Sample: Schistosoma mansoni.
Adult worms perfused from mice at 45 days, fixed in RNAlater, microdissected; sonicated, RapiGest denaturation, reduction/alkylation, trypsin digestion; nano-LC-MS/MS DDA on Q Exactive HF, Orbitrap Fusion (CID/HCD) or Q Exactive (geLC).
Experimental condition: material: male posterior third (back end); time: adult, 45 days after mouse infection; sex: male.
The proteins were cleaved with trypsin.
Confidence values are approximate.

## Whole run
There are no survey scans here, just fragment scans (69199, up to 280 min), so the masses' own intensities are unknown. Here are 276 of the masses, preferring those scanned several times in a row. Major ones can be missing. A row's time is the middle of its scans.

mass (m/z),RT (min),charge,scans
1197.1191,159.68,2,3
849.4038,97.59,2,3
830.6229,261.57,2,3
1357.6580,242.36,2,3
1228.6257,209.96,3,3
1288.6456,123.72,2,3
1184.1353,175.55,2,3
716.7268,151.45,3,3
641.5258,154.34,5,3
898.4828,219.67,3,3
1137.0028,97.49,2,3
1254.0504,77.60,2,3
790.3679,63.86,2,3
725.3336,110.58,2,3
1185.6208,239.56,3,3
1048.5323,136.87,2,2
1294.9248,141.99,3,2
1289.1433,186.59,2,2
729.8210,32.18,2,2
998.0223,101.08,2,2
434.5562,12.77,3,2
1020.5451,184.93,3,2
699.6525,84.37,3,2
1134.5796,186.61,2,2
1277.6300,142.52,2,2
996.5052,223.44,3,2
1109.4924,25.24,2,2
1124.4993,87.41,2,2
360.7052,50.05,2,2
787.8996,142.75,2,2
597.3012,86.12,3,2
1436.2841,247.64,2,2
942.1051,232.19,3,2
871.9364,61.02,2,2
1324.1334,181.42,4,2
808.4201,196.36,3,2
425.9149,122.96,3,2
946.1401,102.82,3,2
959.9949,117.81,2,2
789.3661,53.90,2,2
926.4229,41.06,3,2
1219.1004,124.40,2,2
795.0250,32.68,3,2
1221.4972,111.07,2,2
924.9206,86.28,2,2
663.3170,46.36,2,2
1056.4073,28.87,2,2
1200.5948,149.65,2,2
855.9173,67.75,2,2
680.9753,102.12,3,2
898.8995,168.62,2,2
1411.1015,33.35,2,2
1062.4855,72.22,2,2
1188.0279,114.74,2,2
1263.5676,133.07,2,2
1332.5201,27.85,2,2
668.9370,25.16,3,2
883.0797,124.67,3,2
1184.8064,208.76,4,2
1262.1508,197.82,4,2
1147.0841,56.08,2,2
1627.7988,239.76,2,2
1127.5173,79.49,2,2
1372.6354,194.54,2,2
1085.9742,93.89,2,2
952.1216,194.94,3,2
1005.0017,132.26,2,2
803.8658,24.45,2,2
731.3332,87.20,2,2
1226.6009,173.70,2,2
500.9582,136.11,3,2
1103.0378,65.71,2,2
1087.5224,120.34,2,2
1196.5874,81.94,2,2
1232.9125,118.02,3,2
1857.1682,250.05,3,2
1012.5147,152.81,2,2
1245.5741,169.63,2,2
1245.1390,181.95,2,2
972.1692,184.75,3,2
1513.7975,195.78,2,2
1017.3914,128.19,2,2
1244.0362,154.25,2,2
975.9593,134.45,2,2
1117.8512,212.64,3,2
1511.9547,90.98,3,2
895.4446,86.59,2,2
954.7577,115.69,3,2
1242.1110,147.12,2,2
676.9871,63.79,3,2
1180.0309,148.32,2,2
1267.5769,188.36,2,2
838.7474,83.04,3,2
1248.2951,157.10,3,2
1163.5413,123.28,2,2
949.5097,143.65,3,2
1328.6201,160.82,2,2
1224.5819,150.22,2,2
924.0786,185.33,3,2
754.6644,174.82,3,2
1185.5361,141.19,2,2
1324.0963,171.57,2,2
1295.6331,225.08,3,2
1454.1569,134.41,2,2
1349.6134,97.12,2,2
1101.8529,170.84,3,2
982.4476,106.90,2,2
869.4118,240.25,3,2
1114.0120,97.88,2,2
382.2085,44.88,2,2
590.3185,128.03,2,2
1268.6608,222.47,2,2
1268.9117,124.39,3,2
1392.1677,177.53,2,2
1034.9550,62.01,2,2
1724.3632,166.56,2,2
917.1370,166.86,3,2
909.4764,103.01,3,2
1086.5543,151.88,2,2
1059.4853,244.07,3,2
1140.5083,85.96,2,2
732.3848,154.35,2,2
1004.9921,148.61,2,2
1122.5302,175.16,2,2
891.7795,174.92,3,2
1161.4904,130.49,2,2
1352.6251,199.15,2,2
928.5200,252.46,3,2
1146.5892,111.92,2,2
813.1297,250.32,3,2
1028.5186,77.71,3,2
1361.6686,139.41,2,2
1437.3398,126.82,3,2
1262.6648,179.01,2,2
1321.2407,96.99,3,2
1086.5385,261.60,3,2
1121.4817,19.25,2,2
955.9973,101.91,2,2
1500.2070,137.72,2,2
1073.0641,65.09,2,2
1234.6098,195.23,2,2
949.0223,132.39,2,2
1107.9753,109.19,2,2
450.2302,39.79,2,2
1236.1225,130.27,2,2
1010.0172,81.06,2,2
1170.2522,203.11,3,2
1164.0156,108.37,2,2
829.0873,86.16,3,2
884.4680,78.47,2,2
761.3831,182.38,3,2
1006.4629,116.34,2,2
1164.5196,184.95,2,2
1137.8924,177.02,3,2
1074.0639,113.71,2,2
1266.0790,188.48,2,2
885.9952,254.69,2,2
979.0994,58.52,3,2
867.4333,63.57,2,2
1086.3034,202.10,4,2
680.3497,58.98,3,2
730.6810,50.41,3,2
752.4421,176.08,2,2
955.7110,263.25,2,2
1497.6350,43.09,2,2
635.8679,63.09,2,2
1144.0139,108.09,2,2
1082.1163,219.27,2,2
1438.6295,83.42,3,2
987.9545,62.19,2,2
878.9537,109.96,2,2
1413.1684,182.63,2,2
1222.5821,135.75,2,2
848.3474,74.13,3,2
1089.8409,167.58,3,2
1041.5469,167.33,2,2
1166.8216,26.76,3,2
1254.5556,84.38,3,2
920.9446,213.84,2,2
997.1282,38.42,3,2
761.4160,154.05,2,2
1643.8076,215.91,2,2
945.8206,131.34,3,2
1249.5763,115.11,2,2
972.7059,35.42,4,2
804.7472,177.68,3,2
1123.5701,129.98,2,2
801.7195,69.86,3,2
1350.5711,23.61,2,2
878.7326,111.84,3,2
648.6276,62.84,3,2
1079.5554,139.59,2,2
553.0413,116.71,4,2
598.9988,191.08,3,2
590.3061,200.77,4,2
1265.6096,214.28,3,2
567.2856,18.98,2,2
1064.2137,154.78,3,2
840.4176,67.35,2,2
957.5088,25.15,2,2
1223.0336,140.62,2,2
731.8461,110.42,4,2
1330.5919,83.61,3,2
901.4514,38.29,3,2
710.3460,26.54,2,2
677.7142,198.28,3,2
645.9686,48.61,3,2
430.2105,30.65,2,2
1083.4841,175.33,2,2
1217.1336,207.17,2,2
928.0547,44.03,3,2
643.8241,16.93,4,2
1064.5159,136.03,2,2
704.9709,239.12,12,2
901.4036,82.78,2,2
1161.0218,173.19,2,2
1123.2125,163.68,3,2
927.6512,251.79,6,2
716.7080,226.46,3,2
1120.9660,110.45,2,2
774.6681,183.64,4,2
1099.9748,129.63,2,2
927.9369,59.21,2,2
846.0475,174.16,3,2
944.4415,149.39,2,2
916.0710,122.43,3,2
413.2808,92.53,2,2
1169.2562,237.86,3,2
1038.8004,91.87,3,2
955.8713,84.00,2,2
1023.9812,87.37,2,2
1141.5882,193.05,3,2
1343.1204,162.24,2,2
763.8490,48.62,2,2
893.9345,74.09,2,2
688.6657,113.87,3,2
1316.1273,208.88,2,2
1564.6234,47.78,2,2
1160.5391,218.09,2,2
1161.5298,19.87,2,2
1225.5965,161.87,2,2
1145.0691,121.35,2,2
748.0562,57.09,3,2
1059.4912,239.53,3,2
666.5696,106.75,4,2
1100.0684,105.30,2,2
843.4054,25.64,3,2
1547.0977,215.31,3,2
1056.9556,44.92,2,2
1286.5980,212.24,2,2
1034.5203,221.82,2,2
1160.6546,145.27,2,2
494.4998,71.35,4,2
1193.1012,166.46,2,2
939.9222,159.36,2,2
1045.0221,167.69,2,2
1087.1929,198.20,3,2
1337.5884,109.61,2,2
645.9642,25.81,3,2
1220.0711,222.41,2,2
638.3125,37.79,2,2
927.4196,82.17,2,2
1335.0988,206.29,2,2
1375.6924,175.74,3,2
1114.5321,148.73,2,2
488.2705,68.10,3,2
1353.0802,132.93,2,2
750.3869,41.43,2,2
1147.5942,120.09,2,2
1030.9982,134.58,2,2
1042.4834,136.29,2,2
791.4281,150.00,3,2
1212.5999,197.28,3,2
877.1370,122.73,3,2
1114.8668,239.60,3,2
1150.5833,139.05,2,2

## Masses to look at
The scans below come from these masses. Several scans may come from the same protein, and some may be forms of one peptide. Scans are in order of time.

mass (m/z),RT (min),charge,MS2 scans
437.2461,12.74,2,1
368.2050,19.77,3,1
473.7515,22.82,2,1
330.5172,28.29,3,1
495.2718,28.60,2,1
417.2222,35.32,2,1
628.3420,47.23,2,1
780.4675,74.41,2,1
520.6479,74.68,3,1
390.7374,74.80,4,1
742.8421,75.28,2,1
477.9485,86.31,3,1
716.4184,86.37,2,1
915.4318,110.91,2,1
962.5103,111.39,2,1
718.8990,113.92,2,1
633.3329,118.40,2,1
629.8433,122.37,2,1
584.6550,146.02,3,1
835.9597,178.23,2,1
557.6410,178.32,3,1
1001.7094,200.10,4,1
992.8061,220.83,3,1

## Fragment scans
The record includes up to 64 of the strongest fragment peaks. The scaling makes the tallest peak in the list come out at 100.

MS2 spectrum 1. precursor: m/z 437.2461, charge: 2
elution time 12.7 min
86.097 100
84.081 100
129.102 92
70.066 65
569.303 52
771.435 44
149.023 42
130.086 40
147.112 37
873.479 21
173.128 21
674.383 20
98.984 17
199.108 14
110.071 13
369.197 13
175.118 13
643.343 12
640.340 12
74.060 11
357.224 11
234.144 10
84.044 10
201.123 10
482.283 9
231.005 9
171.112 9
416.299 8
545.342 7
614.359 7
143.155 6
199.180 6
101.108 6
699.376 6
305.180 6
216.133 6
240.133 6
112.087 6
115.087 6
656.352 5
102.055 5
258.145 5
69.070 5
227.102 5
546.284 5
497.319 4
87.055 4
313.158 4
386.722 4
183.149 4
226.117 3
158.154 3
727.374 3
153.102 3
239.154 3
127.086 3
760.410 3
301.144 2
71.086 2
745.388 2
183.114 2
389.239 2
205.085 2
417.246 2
Hits:
  SLRPDASK | 0.90
Protein: LLGL domain-containing protein (A0A5K4FD99)
Ions assigned: 147.112 = y1 +K | 234.144 = y2 +S | 305.180 = y3 +A | 201.123 = b2 +SL | 357.224 = b3 +R | 569.303 = b5 +PD | 640.340 = b6 +A | 727.374 = b7 +S | 129.102 = y1-H2O | 130.086 = y1-NH3 | 216.133 = y2-H2O | 183.114 = b2-H2O | 173.128 = a2 | 699.376 = a7 | 873.479 = p | 70.066 = immonium P | 84.081 = immonium K-NH3 | 86.097 = immonium L/I | 101.108 = immonium K | 112.087 = immonium R-NH3

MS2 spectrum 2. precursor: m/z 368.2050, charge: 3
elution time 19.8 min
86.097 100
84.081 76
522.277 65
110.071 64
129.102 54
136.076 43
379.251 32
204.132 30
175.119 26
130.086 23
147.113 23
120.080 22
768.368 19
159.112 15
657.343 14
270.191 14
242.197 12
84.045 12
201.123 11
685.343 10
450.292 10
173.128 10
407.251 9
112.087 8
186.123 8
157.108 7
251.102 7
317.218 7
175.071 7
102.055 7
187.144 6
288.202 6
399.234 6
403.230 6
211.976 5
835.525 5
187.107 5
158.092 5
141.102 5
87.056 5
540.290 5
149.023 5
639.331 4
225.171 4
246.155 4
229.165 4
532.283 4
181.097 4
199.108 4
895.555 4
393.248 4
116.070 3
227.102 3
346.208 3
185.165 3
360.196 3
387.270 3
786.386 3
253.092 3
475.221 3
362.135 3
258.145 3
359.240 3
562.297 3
Hits:
  RIHDYTLGK | 0.99
Protein: LLGL domain-containing protein (A0A5K4FD99)
Ions assigned: 147.113 = y1 +K | 204.132 = y2 +G | 317.218 = y3 +L | 159.112 = y3²⁺ | 270.191 = b2 +RI | 407.251 = b3 +H | 522.277 = b4 +D | 685.343 = b5 +Y | 786.386 = b6 +T | 129.102 = y1-H2O | 130.086 = y1-NH3 | 186.123 = y2-H2O | 187.107 = y2-NH3 | 201.123 = y4-NH3²⁺ | 768.368 = b6-H2O | 242.197 = a2 | 379.251 = a3 | 657.343 = a5 | 253.092 = int HD | 84.081 = immonium K-NH3 | 86.097 = immonium L/I | 110.071 = immonium H | 112.087 = immonium R-NH3 | 136.076 = immonium Y

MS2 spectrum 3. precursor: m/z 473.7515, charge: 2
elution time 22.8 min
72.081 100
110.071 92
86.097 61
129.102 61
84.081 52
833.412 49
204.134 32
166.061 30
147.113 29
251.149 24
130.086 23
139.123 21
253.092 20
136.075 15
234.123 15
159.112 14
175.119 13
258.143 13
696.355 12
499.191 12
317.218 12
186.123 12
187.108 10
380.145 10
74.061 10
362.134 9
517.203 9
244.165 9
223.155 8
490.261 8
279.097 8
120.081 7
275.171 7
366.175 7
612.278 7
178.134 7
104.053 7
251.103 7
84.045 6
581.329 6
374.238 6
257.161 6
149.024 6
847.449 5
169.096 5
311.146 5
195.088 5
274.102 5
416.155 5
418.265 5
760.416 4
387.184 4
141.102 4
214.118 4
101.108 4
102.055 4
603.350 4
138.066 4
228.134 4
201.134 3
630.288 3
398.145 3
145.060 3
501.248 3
Relative to scan 2, the neutral mass is about 156.10 Da lighter. Shared peaks include that scan's y1, y2 and y3. Moved by the same mass: scan 2's b3 to 251.149 (b2 here), b4 to 366.175 (b3 here), b6 to 630.288 (b5 here).
Hits:
  IHDYTLGK | 0.99
Protein: LLGL domain-containing protein (A0A5K4FD99)
Ions assigned: 147.113 = y1 +K | 204.134 = y2 +G | 317.218 = y3 +L | 418.265 = y4 +T | 581.329 = y5 +Y | 696.355 = y6 +D | 833.412 = y7 +H | 251.149 = b2 +IH | 366.175 = b3 +D | 630.288 = b5 +YT | 129.102 = y1-H2O | 130.086 = y1-NH3 | 186.123 = y2-H2O | 187.108 = y2-NH3 | 612.278 = b5-H2O | 223.155 = a2 | 251.103 = int DY-CO | 253.092 = int HD | 279.097 = int DY | 362.134 = int DYT-H2O | 380.145 = int DYT | 416.155 = int HDY | 517.203 = int HDYT | 74.061 = immonium T | 84.081 = immonium K-NH3 | 86.097 = immonium L/I | 101.108 = immonium K | 110.071 = immonium H | 136.075 = immonium Y

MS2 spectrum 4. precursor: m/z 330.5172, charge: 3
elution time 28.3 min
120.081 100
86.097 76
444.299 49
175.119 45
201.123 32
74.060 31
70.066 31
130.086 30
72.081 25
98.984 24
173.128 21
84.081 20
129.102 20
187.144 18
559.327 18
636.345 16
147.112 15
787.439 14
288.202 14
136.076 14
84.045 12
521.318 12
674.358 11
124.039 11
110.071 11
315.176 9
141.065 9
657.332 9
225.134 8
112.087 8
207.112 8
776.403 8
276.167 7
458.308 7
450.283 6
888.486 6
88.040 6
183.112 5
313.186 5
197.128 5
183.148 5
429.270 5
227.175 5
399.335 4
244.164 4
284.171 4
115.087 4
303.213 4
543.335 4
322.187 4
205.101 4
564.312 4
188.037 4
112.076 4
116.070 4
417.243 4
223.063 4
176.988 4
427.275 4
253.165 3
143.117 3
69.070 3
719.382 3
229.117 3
Hits:
  TTIDDLRR | 0.99
Protein: Putative serine/arginine rich splicing factor (G4VBT2)
Ions assigned: 175.119 = y1 +R | 444.299 = y3 +LR | 559.327 = y4 +D | 674.358 = y5 +D | 787.439 = y6 +I | 888.486 = y7 +T | 427.275 = y3-NH3 | 657.332 = y5-NH3 | 74.060 = a1 | 86.097 = immonium L/I | 88.040 = immonium D | 112.087 = immonium R-NH3

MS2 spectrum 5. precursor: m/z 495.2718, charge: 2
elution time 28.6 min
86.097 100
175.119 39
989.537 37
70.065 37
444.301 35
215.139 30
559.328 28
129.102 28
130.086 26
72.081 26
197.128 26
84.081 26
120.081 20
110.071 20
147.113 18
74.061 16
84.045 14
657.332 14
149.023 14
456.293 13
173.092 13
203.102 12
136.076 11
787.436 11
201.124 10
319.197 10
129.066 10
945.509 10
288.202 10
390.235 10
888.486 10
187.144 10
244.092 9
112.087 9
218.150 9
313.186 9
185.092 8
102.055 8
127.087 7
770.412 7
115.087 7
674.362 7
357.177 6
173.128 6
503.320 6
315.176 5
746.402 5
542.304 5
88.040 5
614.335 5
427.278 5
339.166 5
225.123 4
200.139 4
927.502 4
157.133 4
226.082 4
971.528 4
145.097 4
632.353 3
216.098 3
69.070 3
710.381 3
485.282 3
The same neutral mass as scan 4, at another charge and at about the same time. Shared peaks include scan 4's y1, y3, y4, y5, y6 and y7.
Hits:
  TTIDDLRR | 0.99
Protein: Putative serine/arginine rich splicing factor (G4VBT2)
Ions assigned: 175.119 = y1 +R | 444.301 = y3 +LR | 559.328 = y4 +D | 674.362 = y5 +D | 787.436 = y6 +I | 888.486 = y7 +T | 203.102 = b2 +TT | 427.278 = y3-NH3 | 542.304 = y4-NH3 | 657.332 = y5-NH3 | 770.412 = y6-NH3 | 185.092 = b2-H2O | 74.061 = a1 | 989.537 = p | 86.097 = immonium L/I | 88.040 = immonium D | 112.087 = immonium R-NH3

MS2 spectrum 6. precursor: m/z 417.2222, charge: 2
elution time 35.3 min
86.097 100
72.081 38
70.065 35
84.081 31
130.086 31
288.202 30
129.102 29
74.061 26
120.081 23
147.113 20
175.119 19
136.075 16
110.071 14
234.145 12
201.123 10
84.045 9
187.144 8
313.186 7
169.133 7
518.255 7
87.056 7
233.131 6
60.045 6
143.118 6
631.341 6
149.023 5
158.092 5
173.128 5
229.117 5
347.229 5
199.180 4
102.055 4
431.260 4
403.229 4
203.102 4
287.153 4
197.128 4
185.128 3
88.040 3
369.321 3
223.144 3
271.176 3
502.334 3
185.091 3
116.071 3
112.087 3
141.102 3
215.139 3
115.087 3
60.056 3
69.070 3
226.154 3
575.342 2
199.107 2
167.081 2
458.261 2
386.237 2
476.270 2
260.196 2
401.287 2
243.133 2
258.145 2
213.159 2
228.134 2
Relative to scan 5, this peptide measures about 156.10 Da lighter. The peaks in common include scan 5's b2 and y1. Moved by the same mass: scan 5's y3 to 288.202 (y2 here), y4 to 403.229 (y3 here), y5 to 518.255 (y4 here), y6 to 631.341 (y5 here).
Hits:
  TTIDDLR | 0.99
Protein: Putative serine/arginine rich splicing factor (G4VBT2)
Ions assigned: 175.119 = y1 +R | 288.202 = y2 +L | 403.229 = y3 +D | 518.255 = y4 +D | 631.341 = y5 +I | 203.102 = b2 +TT | 158.092 = y1-NH3 | 271.176 = y2-NH3 | 185.091 = b2-H2O | 74.061 = a1 | 86.097 = immonium L/I | 88.040 = immonium D | 112.087 = immonium R-NH3

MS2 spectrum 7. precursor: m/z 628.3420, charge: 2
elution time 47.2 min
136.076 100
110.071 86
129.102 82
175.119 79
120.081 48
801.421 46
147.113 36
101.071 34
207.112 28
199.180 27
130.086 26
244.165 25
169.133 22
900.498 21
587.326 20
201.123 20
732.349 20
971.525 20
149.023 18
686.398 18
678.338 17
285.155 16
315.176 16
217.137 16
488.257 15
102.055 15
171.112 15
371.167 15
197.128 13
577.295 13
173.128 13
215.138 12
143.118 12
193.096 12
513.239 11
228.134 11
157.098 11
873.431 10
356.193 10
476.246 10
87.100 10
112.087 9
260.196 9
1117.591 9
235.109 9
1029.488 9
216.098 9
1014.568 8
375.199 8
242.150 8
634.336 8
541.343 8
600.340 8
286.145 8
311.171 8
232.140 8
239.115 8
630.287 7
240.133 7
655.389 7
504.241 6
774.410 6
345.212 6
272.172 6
Hits:
  VGQAVDVVGQAGR | 0.90
  VANLGSNSQIPR | 0.05
Another sequence also explains some of the peaks.
Ions assigned, assuming the first: 175.119 = y1 +R | 232.140 = y2 +G | 488.257 = y5 +GQA | 587.326 = y6 +V | 686.398 = y7 +V | 801.421 = y8 +D | 900.498 = y9 +V | 971.525 = y10 +A | 157.098 = b2 +VG | 285.155 = b3 +Q | 356.193 = b4 +A | 129.102 = a2 | 101.071 = immonium Q | 112.087 = immonium R-NH3

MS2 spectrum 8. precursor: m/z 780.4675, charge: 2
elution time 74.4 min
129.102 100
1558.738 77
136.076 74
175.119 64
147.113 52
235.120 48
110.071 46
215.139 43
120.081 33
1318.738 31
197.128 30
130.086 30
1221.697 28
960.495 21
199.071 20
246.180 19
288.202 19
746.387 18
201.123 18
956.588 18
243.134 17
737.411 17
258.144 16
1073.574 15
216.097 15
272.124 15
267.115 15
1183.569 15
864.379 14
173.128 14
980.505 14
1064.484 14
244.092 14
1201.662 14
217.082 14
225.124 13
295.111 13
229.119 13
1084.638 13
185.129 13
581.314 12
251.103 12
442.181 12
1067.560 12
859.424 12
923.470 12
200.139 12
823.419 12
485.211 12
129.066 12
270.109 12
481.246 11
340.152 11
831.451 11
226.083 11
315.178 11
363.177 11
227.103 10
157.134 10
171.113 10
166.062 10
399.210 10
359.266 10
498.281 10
Hits:
  KLPHQLQNLEIVK | 0.99
Protein: LLGL domain-containing protein (A0A5K4FD99)
Ions assigned: 147.113 = y1 +K | 246.180 = y2 +V | 359.266 = y3 +I | 956.588 = y8 | 1084.638 = y9 +Q | 1221.697 = y10 +H | 1318.738 = y11 +P | 1201.662 = b10 | 129.102 = y1-H2O | 130.086 = y1-NH3 | 110.071 = immonium H

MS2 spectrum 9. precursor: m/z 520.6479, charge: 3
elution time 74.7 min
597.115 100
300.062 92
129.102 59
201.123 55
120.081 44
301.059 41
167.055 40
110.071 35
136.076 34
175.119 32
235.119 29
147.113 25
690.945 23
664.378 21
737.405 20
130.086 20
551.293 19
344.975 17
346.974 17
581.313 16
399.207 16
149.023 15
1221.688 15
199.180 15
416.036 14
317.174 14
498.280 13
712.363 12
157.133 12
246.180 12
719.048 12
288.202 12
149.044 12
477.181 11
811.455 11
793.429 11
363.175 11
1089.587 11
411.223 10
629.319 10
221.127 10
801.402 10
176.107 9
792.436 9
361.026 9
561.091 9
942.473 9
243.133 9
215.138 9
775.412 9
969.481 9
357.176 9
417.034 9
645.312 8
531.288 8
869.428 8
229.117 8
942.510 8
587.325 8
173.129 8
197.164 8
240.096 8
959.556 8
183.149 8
The same neutral mass as scan 8, at another charge and at about the same time. Shared peaks include scan 8's y1, y2 and y10.
Hits:
  KLPHQLQNLEIVK | 0.90
Protein: LLGL domain-containing protein (A0A5K4FD99)
Ions assigned: 147.113 = y1 +K | 246.180 = y2 +V | 1221.688 = y10 | 959.556 = b8 | 129.102 = y1-H2O | 130.086 = y1-NH3 | 587.325 = b5-NH3 | 942.510 = b8-NH3 | 110.071 = immonium H

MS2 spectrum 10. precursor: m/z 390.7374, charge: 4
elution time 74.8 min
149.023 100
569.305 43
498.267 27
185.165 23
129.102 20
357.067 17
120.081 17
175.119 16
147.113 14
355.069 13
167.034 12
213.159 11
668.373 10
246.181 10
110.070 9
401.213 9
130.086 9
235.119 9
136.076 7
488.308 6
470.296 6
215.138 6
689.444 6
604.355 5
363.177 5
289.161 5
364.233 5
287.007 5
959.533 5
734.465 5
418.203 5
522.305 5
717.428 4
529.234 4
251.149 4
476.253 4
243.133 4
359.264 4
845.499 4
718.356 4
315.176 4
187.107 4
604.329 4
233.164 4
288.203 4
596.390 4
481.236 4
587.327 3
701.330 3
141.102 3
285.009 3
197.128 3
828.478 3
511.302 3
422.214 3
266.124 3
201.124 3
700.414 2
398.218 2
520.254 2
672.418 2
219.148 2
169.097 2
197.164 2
Same neutral mass as scan 8, at another charge and at about the same time. The peaks in common include scan 8's y1, y2 and y3.
Hits:
  KLPHQLQNLEIVK | 0.99
Protein: LLGL domain-containing protein (A0A5K4FD99)
Ions assigned: 147.113 = y1 +K | 246.181 = y2 +V | 359.264 = y3 +I | 488.308 = y4 +E | 604.355 = b5 | 845.499 = b7 +LQ | 959.533 = b8 +N | 129.102 = y1-H2O | 130.086 = y1-NH3 | 470.296 = y4-H2O | 587.327 = b5-NH3 | 700.414 = b6-NH3 | 828.478 = b7-NH3 | 110.070 = immonium H

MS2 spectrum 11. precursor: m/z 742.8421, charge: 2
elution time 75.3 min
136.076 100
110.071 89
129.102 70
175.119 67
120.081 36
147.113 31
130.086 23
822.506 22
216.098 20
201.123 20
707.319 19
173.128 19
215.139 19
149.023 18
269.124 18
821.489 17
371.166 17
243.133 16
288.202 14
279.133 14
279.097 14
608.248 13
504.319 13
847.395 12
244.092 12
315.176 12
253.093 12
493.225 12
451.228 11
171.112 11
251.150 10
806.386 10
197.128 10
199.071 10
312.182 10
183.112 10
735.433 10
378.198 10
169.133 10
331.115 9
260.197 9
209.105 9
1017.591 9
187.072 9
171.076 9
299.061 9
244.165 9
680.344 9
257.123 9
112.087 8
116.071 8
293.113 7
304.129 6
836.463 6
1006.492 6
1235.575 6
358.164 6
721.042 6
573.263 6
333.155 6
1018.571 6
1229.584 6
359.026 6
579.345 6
Hits:
  EGYESLVVDDGSSK | 0.99
Protein: RNA-binding protein 8A (G4VF55)
Ions assigned: 147.113 = y1 +K | 378.198 = y4 +GSS | 493.225 = y5 +D | 608.248 = y6 +D | 707.319 = y7 +V | 806.386 = y8 +V | 1006.492 = y10 +SL | 187.072 = b2 +EG | 129.102 = y1-H2O | 130.086 = y1-NH3 | 451.228 = y9-H2O²⁺ | 136.076 = immonium Y

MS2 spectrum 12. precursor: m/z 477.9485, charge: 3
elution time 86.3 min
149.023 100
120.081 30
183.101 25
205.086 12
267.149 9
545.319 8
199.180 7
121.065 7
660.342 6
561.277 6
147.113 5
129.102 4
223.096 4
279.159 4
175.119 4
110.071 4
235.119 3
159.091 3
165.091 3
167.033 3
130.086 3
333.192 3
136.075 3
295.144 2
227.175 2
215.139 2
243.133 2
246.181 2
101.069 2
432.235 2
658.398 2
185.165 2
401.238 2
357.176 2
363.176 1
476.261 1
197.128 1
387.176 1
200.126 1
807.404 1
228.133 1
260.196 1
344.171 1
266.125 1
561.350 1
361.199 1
Relative to scan 10, this peptide measures about 128.10 Da lighter. The peaks in common include that scan's y1 and y2. Shifted by that mass: that scan's b5 to 476.261 (b4 here).
Hits:
  LPHQLQNLEIVK | 0.90
Protein: LLGL domain-containing protein (A0A5K4FD99)
Ions assigned: 147.113 = y1 +K | 246.181 = y2 +V | 476.261 = b4 | 129.102 = y1-H2O | 130.086 = y1-NH3 | 110.071 = immonium H

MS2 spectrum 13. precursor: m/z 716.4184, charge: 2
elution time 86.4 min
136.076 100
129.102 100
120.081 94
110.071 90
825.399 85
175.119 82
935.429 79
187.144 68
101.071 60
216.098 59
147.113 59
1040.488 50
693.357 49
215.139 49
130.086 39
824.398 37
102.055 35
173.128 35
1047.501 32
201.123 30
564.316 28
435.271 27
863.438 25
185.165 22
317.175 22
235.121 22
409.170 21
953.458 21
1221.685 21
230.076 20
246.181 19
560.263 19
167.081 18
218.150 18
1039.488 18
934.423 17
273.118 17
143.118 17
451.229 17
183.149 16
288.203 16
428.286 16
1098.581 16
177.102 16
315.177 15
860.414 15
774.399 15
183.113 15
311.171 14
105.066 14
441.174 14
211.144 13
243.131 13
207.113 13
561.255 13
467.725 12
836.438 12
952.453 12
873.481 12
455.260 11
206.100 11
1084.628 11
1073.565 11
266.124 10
Relative to scan 8, the neutral mass is about 128.10 Da lighter. Shared peaks include that scan's y1, y2, y9 and y10. Shifted by that mass: that scan's b10 to 1073.565 (b9 here).
Hits:
  LPHQLQNLEIVK | 0.90
Protein: LLGL domain-containing protein (A0A5K4FD99)
Ions assigned: 147.113 = y1 +K | 246.181 = y2 +V | 1084.628 = y9 | 1221.685 = y10 +H | 211.144 = b2 +LP | 1073.565 = b9 | 129.102 = y1-H2O | 130.086 = y1-NH3 | 183.149 = a2 | 101.071 = immonium Q | 102.055 = immonium E | 110.071 = immonium H

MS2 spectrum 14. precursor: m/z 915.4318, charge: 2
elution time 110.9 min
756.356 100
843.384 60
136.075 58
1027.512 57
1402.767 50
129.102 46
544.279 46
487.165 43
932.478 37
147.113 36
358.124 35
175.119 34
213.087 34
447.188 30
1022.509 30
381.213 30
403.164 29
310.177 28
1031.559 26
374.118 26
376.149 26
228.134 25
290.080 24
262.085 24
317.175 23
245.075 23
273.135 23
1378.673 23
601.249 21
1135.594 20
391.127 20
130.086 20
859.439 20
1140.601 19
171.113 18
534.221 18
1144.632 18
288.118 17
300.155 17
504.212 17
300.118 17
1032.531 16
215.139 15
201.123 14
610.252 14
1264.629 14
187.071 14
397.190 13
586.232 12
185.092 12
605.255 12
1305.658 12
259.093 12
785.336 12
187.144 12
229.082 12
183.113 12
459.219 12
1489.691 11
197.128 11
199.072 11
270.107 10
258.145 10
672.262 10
Hits:
  LGETC(cam)ELIASPDYAYK | 0.75
Ions assigned: 147.113 = y1 +K | 310.177 = y2 +Y | 381.213 = y3 +A | 544.279 = y4 +Y | 756.356 = y6 +PD | 843.384 = y7 +S | 1027.512 = y9 +IA | 1140.601 = y10 +L | 171.113 = b2 +LG | 300.155 = b3 +E | 129.102 = y1-H2O | 130.086 = y1-NH3 | 672.262 = b6-H2O | 270.107 = int GET-H2O | 288.118 = int GET | 300.118 = int SPD | 376.149 = int PDY | 391.127 = int ETC(cam) | 403.164 = int C(cam)EL | 447.188 = int PDYA | 504.212 = int TC(cam)EL | 610.252 = int PDYAY | 136.075 = immonium Y

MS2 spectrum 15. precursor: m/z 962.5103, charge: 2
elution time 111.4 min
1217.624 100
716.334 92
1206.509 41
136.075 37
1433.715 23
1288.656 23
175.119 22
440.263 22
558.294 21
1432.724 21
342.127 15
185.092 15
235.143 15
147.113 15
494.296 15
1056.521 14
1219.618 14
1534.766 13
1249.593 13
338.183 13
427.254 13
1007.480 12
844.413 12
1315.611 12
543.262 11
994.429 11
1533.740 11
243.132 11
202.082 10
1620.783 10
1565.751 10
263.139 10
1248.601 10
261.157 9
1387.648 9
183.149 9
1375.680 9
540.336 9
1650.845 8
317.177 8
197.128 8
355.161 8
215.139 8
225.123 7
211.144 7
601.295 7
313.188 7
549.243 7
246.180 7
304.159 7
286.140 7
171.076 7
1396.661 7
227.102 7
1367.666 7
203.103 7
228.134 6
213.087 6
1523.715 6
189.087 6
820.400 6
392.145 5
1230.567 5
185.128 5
Hits:
  EEARPVSTNTYFLGIVK | 0.90
Protein: Staphylococcal nuclease domain-containing protein (A0A5K4F452)
Ions assigned: 147.113 = y1 +K | 246.180 = y2 +V | 543.262 = b10²⁺ | 1565.751 = b14 | 1230.567 = b11-H2O | 136.075 = immonium Y

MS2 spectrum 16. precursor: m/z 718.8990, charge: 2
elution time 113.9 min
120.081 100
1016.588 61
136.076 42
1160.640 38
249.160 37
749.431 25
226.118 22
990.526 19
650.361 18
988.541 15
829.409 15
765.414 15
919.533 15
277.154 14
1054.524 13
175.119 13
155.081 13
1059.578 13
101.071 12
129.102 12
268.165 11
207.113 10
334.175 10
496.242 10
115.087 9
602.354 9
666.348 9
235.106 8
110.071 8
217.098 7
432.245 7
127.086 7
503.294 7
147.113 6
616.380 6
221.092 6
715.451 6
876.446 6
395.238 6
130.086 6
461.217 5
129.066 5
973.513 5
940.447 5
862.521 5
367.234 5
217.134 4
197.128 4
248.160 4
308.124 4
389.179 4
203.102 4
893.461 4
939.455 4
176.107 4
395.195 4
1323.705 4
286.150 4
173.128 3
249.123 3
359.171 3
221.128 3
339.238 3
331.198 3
Hits:
  IYGSPGIVFTVQR | 0.99
Protein: LLGL domain-containing protein (A0A5K4FD99)
Ions assigned: 175.119 = y1 +R | 503.294 = y4 +TVQ | 650.361 = y5 +F | 749.431 = y6 +V | 862.521 = y7 +I | 919.533 = y8 +G | 1016.588 = y9 +P | 1160.640 = y11 +GS | 1323.705 = y12 +Y | 277.154 = b2 +IY | 334.175 = b3 +G | 286.150 = y2-NH3 | 249.160 = a2 | 127.086 = int PG-CO | 155.081 = int PG | 221.092 = int YG | 221.128 = int FT-CO | 249.123 = int FT | 268.165 = int PGI | 308.124 = int YGS | 367.234 = int PGIV | 101.071 = immonium Q | 120.081 = immonium F | 136.076 = immonium Y
Probably co-isolated: FSFPQYGLTM(ox)TK [z=2] - 147.113 = y1 | 235.106 = b2 | 248.160 = y2 | 395.195 = y3 | 496.242 = y4 | 666.348 = y6 | 829.409 = y7 | 1054.524 = y9

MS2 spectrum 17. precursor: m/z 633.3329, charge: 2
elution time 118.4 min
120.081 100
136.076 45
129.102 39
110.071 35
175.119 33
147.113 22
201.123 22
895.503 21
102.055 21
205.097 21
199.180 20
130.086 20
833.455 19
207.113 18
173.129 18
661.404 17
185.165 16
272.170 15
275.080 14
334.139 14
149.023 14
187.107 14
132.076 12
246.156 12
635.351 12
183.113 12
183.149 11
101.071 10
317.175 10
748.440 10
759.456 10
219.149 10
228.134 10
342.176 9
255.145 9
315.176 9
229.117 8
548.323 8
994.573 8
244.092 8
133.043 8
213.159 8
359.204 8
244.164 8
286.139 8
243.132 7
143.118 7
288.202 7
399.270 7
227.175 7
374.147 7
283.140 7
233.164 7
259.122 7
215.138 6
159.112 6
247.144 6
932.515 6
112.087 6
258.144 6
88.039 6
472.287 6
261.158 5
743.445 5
Hits:
  FGEVGDIYIPR | 0.99
Protein: Putative serine/arginine rich splicing factor (G4VBT2)
Ions assigned: 175.119 = y1 +R | 272.170 = y2 +P | 548.323 = y4 +YI | 661.404 = y5 +I | 833.455 = y7 +GD | 932.515 = y8 +V | 205.097 = b2 +FG | 334.139 = b3 +E | 255.145 = y2-NH3 | 286.139 = int GEV | 88.039 = immonium D | 102.055 = immonium E | 112.087 = immonium R-NH3 | 120.081 = immonium F | 136.076 = immonium Y

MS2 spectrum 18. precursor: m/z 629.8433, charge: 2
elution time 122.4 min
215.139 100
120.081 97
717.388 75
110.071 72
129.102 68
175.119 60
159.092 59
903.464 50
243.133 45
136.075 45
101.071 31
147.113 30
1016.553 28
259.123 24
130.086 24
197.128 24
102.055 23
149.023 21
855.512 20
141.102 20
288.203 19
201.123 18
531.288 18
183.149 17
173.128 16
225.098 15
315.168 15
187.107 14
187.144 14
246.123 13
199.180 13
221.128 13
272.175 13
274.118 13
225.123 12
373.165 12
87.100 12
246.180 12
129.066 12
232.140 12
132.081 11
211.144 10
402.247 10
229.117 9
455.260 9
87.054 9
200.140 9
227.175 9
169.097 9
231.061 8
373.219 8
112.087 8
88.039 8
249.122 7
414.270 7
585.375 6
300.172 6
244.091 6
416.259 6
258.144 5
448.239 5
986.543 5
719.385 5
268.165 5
Hits:
  EILWSVENIR | 0.99
Protein: Staphylococcal nuclease domain-containing protein (A0A5K4F452)
Ions assigned: 175.119 = y1 +R | 288.203 = y2 +I | 402.247 = y3 +N | 531.288 = y4 +E | 717.388 = y6 +SV | 903.464 = y7 +W | 1016.553 = y8 +L | 243.133 = b2 +EI | 225.123 = b2-H2O | 102.055 = a1 | 215.139 = a2 | 87.054 = immonium N | 112.087 = immonium R-NH3 | 159.092 = immonium W

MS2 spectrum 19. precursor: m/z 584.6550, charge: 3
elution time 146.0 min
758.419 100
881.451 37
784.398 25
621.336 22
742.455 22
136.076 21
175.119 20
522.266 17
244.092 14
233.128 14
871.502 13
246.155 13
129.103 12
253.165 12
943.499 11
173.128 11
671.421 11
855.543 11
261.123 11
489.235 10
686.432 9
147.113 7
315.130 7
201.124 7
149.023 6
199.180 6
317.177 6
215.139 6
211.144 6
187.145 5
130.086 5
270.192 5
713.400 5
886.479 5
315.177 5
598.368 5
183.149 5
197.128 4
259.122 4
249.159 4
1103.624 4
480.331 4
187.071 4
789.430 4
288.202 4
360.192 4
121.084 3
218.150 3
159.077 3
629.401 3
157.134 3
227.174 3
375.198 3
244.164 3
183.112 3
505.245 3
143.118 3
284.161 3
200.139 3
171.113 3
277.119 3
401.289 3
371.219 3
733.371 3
Hits:
  IRPLYDIPYVFEAR | 0.99
Protein: Staphylococcal nuclease domain-containing protein (A0A5K4F452)
Ions assigned: 175.119 = y1 +R | 246.155 = y2 +A | 375.198 = y3 +E | 522.266 = y4 +F | 621.336 = y5 +V | 784.398 = y6 +Y | 881.451 = y7 +P | 270.192 = b2 +IR | 480.331 = b4 +PL | 758.419 = b6 +YD | 871.502 = b7 +I | 505.245 = y4-NH3 | 733.371 = y12-NH3²⁺ | 253.165 = b2-NH3 | 183.149 = int PL-CO | 211.144 = int PL | 233.128 = int PY-CO | 261.123 = int PY | 277.119 = int FE | 360.192 = int PYV | 489.235 = int PLYD | 136.076 = immonium Y

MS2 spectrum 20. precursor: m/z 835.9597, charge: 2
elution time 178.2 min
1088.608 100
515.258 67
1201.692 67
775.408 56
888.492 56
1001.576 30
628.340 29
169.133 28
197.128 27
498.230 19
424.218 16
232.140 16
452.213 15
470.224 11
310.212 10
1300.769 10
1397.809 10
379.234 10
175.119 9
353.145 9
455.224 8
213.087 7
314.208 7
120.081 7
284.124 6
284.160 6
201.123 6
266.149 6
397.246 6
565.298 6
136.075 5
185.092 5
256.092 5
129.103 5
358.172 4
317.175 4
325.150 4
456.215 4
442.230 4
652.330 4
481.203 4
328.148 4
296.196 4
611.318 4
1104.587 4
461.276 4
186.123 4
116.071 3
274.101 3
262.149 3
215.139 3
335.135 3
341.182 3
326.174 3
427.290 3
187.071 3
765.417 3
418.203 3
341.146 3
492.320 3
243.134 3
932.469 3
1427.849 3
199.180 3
Hits:
  EGSPVISLLFLPGEGR | 0.99
Protein: LLGL domain-containing protein (A0A5K4FD99)
Ions assigned: 175.119 = y1 +R | 232.140 = y2 +G | 418.203 = y4 +GE | 515.258 = y5 +P | 628.340 = y6 +L | 775.408 = y7 +F | 888.492 = y8 +L | 1001.576 = y9 +L | 1088.608 = y10 +S | 1201.692 = y11 +I | 1300.769 = y12 +V | 1397.809 = y13 +P | 187.071 = b2 +EG | 274.101 = b3 +S | 470.224 = b5 +PV | 498.230 = y5-NH3 | 611.318 = y6-NH3 | 256.092 = b3-H2O | 353.145 = b4-H2O | 452.213 = b5-H2O | 565.298 = b6-H2O | 652.330 = b7-H2O | 765.417 = b8-H2O | 442.230 = a5 | 169.133 = int PV-CO | 185.092 = int SP | 197.128 = int PV | 201.123 = int IS | 266.149 = int SPV-H2O | 284.124 = int PGE | 284.160 = int SPV | 296.196 = int ISL-H2O | 310.212 = int PVI | 314.208 = int ISL | 341.146 = int PGEG | 341.182 = int GSPV | 397.246 = int SPVI | 427.290 = int ISLL | 461.276 = int SLLF | 120.081 = immonium F

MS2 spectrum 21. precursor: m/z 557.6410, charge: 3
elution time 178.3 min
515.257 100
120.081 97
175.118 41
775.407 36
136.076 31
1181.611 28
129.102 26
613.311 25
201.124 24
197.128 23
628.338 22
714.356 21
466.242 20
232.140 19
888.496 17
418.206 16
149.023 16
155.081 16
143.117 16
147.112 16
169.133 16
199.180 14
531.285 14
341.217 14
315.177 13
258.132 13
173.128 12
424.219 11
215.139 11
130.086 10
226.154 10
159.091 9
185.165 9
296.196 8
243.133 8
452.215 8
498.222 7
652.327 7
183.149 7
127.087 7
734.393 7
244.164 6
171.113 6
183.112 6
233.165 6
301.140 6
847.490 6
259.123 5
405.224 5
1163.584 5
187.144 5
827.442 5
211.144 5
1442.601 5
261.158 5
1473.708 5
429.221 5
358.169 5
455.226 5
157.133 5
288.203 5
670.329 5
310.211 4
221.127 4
Same neutral mass as scan 20, in a different charge state and at about the same time. Recurring here: scan 20's y1, y2, y4, y5, y6, y7 and y8.
Hits:
  EGSPVISLLFLPGEGR | 0.99
Protein: LLGL domain-containing protein (A0A5K4FD99)
Ions assigned: 175.118 = y1 +R | 232.140 = y2 +G | 418.206 = y4 +GE | 515.257 = y5 +P | 258.132 = y5²⁺ | 628.338 = y6 +L | 775.407 = y7 +F | 888.496 = y8 +L | 670.329 = b7 | 498.222 = y5-NH3 | 452.215 = b5-H2O | 652.327 = b7-H2O | 127.087 = int PG-CO | 155.081 = int PG | 169.133 = int PV-CO | 173.128 = int IS-CO | 183.112 = int IS-H2O | 183.149 = int LP-CO | 197.128 = int PV | 201.124 = int IS | 211.144 = int LP | 233.165 = int LF-CO | 261.158 = int LF | 310.211 = int PVI | 120.081 = immonium F

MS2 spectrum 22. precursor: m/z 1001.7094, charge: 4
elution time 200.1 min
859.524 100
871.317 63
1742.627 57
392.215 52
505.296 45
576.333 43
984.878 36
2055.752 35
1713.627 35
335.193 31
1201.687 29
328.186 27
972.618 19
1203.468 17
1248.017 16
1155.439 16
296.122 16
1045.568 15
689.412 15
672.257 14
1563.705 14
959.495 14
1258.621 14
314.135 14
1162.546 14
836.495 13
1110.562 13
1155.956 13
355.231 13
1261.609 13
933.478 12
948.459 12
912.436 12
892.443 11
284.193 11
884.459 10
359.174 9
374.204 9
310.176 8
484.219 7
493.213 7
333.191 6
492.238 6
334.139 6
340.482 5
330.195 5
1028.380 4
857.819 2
Hits:
  HTDSYSC(cam)HQSSAYGC(cam)PESPSALAFDEFLGLLAIGTSK | 0.90
Protein: LLGL domain-containing protein (A0A5K4FD99)
Ions assigned: 335.193 = y3 +TSK | 392.215 = y4 +G | 505.296 = y5 +I | 576.333 = y6 +A | 689.412 = y7 +L | 859.524 = y9 +GL | 972.618 = y10 +L | 1203.468 = b10 | 871.317 = b15²⁺ | 1155.439 = b21²⁺ | 374.204 = y4-H2O | 672.257 = b12-H2O²⁺ | 296.122 = int PES-H2O | 314.135 = int PES | 334.139 = int AFD | 355.231 = int GLLA

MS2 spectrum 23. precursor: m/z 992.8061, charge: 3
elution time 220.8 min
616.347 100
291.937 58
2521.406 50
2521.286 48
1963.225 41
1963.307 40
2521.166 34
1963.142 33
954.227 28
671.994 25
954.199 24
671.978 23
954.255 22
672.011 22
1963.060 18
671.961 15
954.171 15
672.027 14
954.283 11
Hits:
  NGHM(ox)TLGDDALTAC(cam)TSSIISDSVPVDKR | 0.60
Protein: LLGL domain-containing protein (A0A5K4FD99), if the peptide is right
Ions assigned: 2521.286 = y24

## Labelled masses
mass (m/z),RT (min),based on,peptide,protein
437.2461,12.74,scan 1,SLRPDASK,LLGL domain-containing protein (A0A5K4FD99)
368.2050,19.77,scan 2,RIHDYTLGK,LLGL domain-containing protein (A0A5K4FD99)
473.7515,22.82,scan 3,IHDYTLGK,LLGL domain-containing protein (A0A5K4FD99)
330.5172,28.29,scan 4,TTIDDLRR,Putative serine/arginine rich splicing factor (G4VBT2)
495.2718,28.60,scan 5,TTIDDLRR,Putative serine/arginine rich splicing factor (G4VBT2)
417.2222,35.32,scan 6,TTIDDLR,Putative serine/arginine rich splicing factor (G4VBT2)
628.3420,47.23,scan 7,VGQAVDVVGQAGR,-
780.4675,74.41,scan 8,KLPHQLQNLEIVK,LLGL domain-containing protein (A0A5K4FD99)
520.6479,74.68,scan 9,KLPHQLQNLEIVK,LLGL domain-containing protein (A0A5K4FD99)
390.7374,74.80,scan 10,KLPHQLQNLEIVK,LLGL domain-containing protein (A0A5K4FD99)
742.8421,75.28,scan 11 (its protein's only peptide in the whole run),EGYESLVVDDGSSK,RNA-binding protein 8A (G4VF55) (rests on one peptide)
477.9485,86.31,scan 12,LPHQLQNLEIVK,LLGL domain-containing protein (A0A5K4FD99)
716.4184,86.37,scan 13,LPHQLQNLEIVK,LLGL domain-containing protein (A0A5K4FD99)
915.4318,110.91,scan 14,LGETC(cam)ELIASPDYAYK (uncertain),-
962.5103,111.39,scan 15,EEARPVSTNTYFLGIVK,Staphylococcal nuclease domain-containing protein (A0A5K4F452)
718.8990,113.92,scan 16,IYGSPGIVFTVQR,LLGL domain-containing protein (A0A5K4FD99)
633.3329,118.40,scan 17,FGEVGDIYIPR,Putative serine/arginine rich splicing factor (G4VBT2)
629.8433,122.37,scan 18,EILWSVENIR,Staphylococcal nuclease domain-containing protein (A0A5K4F452)
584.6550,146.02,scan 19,IRPLYDIPYVFEAR,Staphylococcal nuclease domain-containing protein (A0A5K4F452)
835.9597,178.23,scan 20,EGSPVISLLFLPGEGR,LLGL domain-containing protein (A0A5K4FD99)
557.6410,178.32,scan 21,EGSPVISLLFLPGEGR,LLGL domain-containing protein (A0A5K4FD99)
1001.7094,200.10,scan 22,HTDSYSC(cam)HQSSAYGC(cam)PESPSALAFDEFLGLLAIGTSK,LLGL domain-containing protein (A0A5K4FD99)
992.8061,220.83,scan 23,NGHM(ox)TLGDDALTAC(cam)TSSIISDSVPVDKR (uncertain),"LLGL domain-containing protein (A0A5K4FD99), if the peptide is right"

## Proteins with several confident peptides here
- Scans 1, 2, 3, 8, 9, 10, 12, 13, 16, 20, 21 and 22: 8 peptides of LLGL domain-containing protein (A0A5K4FD99). These scans cover residues 11-69, 74-102 and 325-332 of its 1431 residues. Scan 23 may belong here too.
- Scans 4, 5, 6 and 17: 3 peptides of Putative serine/arginine rich splicing factor (G4VBT2). These scans cover residues 26-33 and 38-48 of its 151 residues.
- Scans 15, 18 and 19: 3 peptides of Staphylococcal nuclease domain-containing protein (A0A5K4F452). These scans cover residues 9-25, 174-183 and 409-422 of its 1025 residues.